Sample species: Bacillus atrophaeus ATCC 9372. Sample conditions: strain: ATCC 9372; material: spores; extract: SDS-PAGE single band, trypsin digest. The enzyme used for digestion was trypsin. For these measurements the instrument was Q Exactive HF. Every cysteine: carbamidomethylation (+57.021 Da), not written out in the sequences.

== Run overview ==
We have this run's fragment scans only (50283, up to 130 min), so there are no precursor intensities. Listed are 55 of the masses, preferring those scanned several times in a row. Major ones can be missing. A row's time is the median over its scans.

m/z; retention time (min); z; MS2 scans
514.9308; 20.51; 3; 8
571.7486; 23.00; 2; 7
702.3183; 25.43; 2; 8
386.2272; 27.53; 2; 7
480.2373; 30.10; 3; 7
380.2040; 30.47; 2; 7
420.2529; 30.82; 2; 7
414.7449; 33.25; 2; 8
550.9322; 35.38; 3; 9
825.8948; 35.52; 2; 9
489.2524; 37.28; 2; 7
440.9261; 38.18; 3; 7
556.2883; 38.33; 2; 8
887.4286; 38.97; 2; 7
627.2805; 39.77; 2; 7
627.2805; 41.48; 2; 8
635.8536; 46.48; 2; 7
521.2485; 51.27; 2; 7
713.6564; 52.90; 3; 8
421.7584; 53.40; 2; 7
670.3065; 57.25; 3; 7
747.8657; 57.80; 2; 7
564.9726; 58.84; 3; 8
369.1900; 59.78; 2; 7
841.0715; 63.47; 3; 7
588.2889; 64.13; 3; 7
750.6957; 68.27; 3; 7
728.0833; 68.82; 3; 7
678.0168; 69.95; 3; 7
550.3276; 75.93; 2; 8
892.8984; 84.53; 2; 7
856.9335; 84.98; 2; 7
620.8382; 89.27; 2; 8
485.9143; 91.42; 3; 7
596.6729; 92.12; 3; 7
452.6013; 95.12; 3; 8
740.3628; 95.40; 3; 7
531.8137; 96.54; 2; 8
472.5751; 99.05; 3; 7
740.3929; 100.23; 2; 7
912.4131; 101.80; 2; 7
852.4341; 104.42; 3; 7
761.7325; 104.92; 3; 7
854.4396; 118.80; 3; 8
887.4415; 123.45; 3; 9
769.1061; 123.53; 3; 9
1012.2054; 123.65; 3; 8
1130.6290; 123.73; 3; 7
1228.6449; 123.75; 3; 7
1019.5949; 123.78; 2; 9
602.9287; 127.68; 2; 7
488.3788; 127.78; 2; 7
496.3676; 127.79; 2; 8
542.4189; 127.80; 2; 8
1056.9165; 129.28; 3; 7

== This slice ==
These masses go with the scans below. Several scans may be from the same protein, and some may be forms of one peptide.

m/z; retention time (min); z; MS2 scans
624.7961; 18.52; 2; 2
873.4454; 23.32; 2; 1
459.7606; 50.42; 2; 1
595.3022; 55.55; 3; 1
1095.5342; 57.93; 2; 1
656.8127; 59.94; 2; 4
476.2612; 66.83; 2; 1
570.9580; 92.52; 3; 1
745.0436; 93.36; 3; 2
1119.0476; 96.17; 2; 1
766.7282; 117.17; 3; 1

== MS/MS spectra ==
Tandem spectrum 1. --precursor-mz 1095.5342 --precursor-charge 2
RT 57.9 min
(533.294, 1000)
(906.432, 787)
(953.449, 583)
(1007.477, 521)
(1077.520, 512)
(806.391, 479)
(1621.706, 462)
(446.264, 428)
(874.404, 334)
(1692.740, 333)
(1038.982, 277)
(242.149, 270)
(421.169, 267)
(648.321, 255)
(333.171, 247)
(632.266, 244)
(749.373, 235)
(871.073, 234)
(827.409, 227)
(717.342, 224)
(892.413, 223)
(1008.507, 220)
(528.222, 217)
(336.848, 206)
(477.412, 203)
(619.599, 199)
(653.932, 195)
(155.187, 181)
Assignment: IQQKAEEENITPQEYVDR
Reliability: 90%
Annotated peaks: 242.149 b2; 421.169 QEY internal; 827.409 b7; 892.413 b15-H2O^2; 906.432 y7; 1007.477 y8; 1038.982 y17^2; 1621.706 y13; 1692.740 y14

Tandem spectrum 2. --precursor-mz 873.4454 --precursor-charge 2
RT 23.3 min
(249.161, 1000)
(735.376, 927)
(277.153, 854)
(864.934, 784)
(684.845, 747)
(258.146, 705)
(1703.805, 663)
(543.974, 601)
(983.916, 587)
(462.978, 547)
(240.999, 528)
Assignment: YLTGTDEHGQKIQQK
Reliability: 60%
Annotated peaks: 249.161 a2; 258.146 y2-NH3; 277.153 b2; 684.845 y12^2; 735.376 y13^2; 864.934 precursor-NH3^2

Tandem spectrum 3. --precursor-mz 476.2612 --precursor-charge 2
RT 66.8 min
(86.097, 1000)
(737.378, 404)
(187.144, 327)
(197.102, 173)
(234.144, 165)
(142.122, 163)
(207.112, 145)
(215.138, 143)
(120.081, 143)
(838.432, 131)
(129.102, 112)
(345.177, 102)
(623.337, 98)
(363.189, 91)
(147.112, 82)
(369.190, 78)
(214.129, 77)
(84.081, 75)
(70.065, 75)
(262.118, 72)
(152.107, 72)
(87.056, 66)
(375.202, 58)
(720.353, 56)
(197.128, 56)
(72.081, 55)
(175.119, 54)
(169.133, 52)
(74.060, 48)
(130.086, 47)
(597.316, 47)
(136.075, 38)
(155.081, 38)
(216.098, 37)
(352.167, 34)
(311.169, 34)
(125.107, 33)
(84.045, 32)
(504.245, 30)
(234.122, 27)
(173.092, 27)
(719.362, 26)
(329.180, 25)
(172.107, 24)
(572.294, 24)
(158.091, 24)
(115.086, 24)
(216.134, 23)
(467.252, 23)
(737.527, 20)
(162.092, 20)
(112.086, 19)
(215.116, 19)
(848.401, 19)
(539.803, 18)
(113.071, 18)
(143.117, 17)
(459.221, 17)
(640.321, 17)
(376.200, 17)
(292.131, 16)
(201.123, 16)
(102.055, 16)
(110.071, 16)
Assignment: LTNFLESK
Reliability: 99%
Annotated peaks: 74.060 Imm-T; 84.045 Imm-E-H2O; 84.081 Imm-K-NH3; 86.097 Imm-L/I; 87.056 Imm-N; 102.055 Imm-E; 120.081 Imm-F; 129.102 y1-H2O; 130.086 y1-NH3; 147.112 y1; 187.144 a2; 197.128 b2-H2O; 215.138 b2; 216.098 TN internal; 216.134 y2-H2O; 234.122 NF-CO internal; 234.144 y2; 262.118 NF internal; 311.169 b3-H2O; 329.180 b3; 345.177 y3-H2O; 363.189 y3; 369.190 y6^2; 375.202 NFL internal; 459.221 b4-NH3; 467.252 precursor-H2O^2; 504.245 NFLE internal; 623.337 y5; 719.362 y6-H2O; 720.353 y6-NH3; 737.378 y6; 838.432 y7

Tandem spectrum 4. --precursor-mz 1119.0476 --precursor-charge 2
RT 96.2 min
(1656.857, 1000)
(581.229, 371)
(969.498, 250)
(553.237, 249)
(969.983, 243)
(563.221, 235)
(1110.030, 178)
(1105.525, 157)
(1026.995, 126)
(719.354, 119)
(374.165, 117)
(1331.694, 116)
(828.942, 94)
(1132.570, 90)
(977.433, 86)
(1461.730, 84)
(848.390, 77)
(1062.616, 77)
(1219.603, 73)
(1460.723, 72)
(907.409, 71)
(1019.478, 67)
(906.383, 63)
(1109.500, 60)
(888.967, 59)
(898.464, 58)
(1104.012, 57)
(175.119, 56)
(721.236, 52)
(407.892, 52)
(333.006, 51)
Assignment: SPDSGHPVELIKEESYFFR
Reliability: 99%
Annotated peaks: 175.119 y1; 553.237 a6; 563.221 b6-H2O; 581.229 b6; 719.354 y5; 828.942 y13^2; 848.390 y6; 888.967 y14-NH3^2; 906.383 b9; 969.498 y16^2; 977.433 y7; 1019.478 b10; 1026.995 y17^2; 1105.525 y8; 1110.030 precursor-H2O^2; 1132.570 b11; 1331.694 y10; 1460.723 y11; 1461.730 y11+i; 1656.857 y13

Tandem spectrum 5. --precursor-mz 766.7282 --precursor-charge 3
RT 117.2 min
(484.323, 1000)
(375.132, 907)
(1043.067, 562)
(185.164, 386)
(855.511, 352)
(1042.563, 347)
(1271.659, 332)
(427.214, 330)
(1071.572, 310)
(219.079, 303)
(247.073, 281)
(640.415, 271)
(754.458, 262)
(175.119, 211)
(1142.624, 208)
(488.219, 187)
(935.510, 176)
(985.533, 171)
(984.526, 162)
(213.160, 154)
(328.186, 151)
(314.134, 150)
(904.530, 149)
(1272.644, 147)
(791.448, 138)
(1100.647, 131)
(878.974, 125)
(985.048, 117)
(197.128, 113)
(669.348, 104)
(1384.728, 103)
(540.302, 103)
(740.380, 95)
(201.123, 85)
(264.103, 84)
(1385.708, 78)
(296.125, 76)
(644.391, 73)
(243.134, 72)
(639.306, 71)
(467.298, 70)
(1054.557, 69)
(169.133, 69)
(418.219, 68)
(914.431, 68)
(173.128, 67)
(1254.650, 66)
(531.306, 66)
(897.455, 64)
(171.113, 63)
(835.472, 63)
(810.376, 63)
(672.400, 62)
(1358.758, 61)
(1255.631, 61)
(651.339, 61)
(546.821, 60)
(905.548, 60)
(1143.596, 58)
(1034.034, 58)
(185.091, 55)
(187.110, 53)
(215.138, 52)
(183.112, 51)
Assignment: DMQIPSELIEASETNGVPVLR
Reliability: 99%
Annotated peaks: 169.133 VP-CO internal; 175.119 y1; 185.091 PS internal; 185.164 VL-CO internal; 197.128 VP internal; 213.160 VL internal; 215.138 EL-CO internal; 219.079 a2; 243.134 EL internal; 247.073 b2; 296.125 PSE-H2O internal; 314.134 PSE internal; 375.132 b3; 467.298 y4-NH3; 484.323 y4; 488.219 b4; 540.302 PSELI internal; 640.415 y6; 669.348 PSELIE internal; 754.458 y7; 855.511 y8; 897.455 y17-NH3^2; 914.431 b8; 1054.557 y10-NH3; 1071.572 y10; 1142.624 y11; 1254.650 y12-NH3; 1271.659 y12; 1384.728 y13

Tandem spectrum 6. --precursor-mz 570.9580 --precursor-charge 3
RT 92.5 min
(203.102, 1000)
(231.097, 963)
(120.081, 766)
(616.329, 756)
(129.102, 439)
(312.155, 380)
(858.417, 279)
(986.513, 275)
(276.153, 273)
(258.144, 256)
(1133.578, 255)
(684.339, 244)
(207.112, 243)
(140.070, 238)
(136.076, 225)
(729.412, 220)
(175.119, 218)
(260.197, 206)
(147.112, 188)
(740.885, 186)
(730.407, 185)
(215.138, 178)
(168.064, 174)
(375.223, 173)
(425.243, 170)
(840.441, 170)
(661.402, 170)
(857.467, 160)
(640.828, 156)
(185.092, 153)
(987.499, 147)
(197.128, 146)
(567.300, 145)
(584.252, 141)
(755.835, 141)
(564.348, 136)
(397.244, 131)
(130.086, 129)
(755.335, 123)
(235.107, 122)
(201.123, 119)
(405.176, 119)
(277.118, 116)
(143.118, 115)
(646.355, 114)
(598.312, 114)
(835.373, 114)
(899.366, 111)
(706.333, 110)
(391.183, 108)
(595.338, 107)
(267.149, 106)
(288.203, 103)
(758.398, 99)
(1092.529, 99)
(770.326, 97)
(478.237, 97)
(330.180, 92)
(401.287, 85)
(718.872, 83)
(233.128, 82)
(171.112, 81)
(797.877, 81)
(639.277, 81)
Assignment: TELSFFEQLPKDEK
Reliability: 99%
Annotated peaks: 120.081 Imm-F; 129.102 y1-H2O; 130.086 y1-NH3; 147.112 y1; 201.123 LS internal; 203.102 a2; 207.112 SF-CO internal; 231.097 b2; 235.107 SF internal; 258.144 y2-H2O; 276.153 y2; 277.118 FE internal; 391.183 y3; 405.176 FEQ internal; 567.300 y9^2; 598.312 y5-H2O; 616.329 y5; 640.828 y10^2; 684.339 y11^2; 729.412 y6; 740.885 y12^2; 840.441 y7-NH3; 857.467 y7; 986.513 y8; 1133.578 y9

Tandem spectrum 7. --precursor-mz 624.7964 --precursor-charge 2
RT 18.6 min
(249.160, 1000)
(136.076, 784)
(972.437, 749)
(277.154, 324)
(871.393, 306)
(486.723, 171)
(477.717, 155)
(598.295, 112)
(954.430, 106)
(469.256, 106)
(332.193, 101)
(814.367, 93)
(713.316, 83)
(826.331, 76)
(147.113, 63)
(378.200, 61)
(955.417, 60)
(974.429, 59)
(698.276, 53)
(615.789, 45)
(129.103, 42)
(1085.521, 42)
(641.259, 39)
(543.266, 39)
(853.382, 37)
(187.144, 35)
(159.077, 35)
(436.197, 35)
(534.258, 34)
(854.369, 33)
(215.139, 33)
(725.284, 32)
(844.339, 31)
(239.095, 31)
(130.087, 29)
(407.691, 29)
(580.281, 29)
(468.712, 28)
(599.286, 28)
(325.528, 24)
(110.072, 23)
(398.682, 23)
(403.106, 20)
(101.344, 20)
Assignment: YLTGTDEHGQK
Reliability: 99%
Annotated peaks: 110.072 Imm-H; 129.103 y1-H2O; 130.087 y1-NH3; 136.076 Imm-Y; 147.113 y1; 159.077 TG internal; 187.144 LT-CO internal; 215.139 LT internal; 249.160 a2; 277.154 b2; 332.193 y3; 378.200 b3; 398.682 y7-H2O^2; 407.691 y7^2; 436.197 y8^2; 469.256 y4; 477.717 y9-H2O^2; 486.723 y9^2; 534.258 y10-H2O^2; 543.266 y10^2; 580.281 y5-H2O; 598.295 y5; 615.789 precursor-H2O^2; 713.316 y6; 814.367 y7; 853.382 y8-H2O; 854.369 y8-NH3; 871.393 y8; 954.430 y9-H2O; 955.417 y9-NH3; 972.437 y9; 974.429 b9; 1085.521 y10

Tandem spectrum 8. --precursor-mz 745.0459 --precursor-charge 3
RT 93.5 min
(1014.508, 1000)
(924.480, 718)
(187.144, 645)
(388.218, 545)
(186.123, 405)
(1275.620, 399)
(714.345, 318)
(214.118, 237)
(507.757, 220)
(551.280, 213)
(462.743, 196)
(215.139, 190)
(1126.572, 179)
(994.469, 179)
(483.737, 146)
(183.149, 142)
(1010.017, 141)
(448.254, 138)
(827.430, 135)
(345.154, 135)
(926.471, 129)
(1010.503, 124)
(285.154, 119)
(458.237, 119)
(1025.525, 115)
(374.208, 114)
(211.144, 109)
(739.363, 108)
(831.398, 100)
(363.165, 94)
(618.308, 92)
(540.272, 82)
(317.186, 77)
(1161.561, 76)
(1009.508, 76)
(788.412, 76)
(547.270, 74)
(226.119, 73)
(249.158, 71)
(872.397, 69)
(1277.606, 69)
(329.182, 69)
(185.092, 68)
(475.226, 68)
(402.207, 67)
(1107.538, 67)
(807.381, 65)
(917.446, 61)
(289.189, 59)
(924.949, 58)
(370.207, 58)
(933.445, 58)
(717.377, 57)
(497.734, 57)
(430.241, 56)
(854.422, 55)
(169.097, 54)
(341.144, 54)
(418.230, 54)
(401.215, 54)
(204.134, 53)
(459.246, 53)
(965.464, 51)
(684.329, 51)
Assignment: PQDKNTFYITTPIYYPSGK
Reliability: 99%
Annotated peaks: 186.123 y2-H2O; 204.134 y2; 226.119 b2; 341.144 b3; 345.154 NTF-H2O internal; 363.165 NTF internal; 370.207 y4-H2O; 374.208 PIY internal; 388.218 y4; 462.743 y8^2; 497.734 b8^2; 551.280 y5; 684.329 b6; 714.345 y6; 739.363 precursor-NH3^3; 827.430 y7; 831.398 b7; 924.480 y8; 994.469 b8; 1025.525 y9; 1107.538 b9; 1126.572 y10
Probably mixed in: TIGGFPEAVAEAAEK [z=2] - 215.139 b2; 329.182 b4; 418.230 y4; 547.270 y5; 618.308 y6; 717.377 y7; 788.412 y8; 1014.508 y10; 1275.620 y13

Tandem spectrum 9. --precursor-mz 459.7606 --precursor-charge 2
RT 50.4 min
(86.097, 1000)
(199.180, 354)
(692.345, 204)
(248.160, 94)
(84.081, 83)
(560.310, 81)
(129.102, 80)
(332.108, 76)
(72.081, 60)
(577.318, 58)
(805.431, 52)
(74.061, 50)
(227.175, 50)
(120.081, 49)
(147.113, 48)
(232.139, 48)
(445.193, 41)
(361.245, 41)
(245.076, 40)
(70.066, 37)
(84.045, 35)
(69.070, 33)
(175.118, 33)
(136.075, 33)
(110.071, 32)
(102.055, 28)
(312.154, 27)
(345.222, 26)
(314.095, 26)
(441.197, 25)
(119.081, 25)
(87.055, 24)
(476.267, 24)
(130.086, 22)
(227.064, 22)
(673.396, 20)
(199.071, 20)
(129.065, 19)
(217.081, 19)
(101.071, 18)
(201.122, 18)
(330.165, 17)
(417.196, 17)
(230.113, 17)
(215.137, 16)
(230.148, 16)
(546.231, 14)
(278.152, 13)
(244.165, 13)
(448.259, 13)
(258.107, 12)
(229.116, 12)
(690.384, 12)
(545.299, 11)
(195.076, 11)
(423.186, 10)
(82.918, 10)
Assignment: IIDTDITK
Reliability: 99%
Annotated peaks: 74.061 Imm-T; 84.081 Imm-K-NH3; 86.097 Imm-L/I; 129.102 y1-H2O; 130.086 y1-NH3; 147.113 y1; 199.071 DT-H2O internal; 199.180 a2; 201.122 ID-CO internal; 215.137 IT internal; 217.081 DT internal; 227.175 b2; 229.116 ID internal; 230.148 y2-H2O; 248.160 y2; 312.154 IDT-H2O internal; 314.095 DTD-H2O internal; 330.165 IDT internal; 332.108 DTD internal; 361.245 y3; 445.193 IDTD internal; 476.267 y4; 577.318 y5; 692.345 y6; 805.431 y7

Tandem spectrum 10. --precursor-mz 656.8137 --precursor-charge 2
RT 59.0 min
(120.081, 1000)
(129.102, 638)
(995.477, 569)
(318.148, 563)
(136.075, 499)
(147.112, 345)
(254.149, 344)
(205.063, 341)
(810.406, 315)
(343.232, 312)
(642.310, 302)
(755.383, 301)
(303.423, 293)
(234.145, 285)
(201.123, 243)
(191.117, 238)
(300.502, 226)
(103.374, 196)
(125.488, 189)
Assignment: M(+15.99)GLNAAEQFTSK
Reliability: 90%
Annotated peaks: 120.081 Imm-F; 129.102 y1-H2O; 147.112 y1; 205.063 b2; 234.145 y2; 254.149 b3-CH4SO; 318.148 b3; 810.406 y7; 995.477 y9

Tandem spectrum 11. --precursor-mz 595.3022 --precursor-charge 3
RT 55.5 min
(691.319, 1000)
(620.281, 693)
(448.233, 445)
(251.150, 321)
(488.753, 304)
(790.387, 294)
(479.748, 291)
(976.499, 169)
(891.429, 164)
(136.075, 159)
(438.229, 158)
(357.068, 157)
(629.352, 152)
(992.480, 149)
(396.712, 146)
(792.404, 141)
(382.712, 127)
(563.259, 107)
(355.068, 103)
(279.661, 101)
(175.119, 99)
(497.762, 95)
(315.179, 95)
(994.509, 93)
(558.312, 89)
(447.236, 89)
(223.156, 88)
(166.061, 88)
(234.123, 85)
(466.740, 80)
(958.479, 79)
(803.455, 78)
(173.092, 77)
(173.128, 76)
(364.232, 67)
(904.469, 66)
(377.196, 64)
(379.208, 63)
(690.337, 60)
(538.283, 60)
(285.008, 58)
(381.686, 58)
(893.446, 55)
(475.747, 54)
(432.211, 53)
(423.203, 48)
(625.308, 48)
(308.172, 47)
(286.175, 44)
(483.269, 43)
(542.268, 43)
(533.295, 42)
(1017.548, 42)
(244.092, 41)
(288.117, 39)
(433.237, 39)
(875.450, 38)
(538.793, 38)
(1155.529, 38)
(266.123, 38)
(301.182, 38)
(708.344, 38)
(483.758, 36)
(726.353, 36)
Assignment: LHIGHAYTTVAGDAMAR
Reliability: 99%
Annotated peaks: 136.075 Imm-Y; 175.119 y1; 223.156 a2; 244.092 AGD internal; 251.150 b2; 266.123 GHA internal; 279.661 b5^2; 308.172 HIG internal; 315.179 b6^2; 364.232 b3; 377.196 y3; 379.208 IGHA internal; 396.712 b7^2; 438.229 b8-H2O^2; 447.236 b8^2; 448.233 y4; 488.753 b9-H2O^2; 497.762 b9^2; 538.283 b10-H2O^2; 558.312 b5; 563.259 y5; 620.281 y6; 629.352 b6; 691.319 y7; 790.387 y8; 875.450 b8-H2O; 891.429 y9; 976.499 b9-H2O; 992.480 y10; 994.509 b9

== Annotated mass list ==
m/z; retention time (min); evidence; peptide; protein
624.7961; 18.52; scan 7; YLTGTDEHGQK; metG
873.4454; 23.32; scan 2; YLTGTDEHGQKIQQK (uncertain); metG, if the peptide is right
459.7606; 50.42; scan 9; IIDTDITK; hprK
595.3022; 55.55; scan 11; LHIGHAYTTVAGDAMAR; metG
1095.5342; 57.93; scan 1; IQQKAEEENITPQEYVDR; metG
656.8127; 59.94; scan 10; M(+15.99)GLNAAEQFTSK; hprK
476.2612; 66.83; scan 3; LTNFLESK; hprK
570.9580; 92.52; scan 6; TELSFFEQLPKDEK; hprK
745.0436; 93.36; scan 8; PQDKNTFYITTPIYYPSGK; metG
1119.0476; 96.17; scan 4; SPDSGHPVELIKEESYFFR; metG
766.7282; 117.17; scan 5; DMQIPSELIEASETNGVPVLR; hprK

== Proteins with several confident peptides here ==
- Scans 1, 4, 7, 8 and 11: 5 peptides of Methionine--tRNA ligase (metG, A0ABM5M3D2). These scans cover residues 2-37, 48-76 and 158-176 of its 664 residues. Scan 2 may belong here too.
- Scans 3, 5, 6, 9 and 10: 5 peptides of HPr kinase/phosphorylase (hprK, A0ABM5M1I9). These scans cover residues 58-71, 91-111, 123-130, 253-260 and 287-298 of its 310 residues.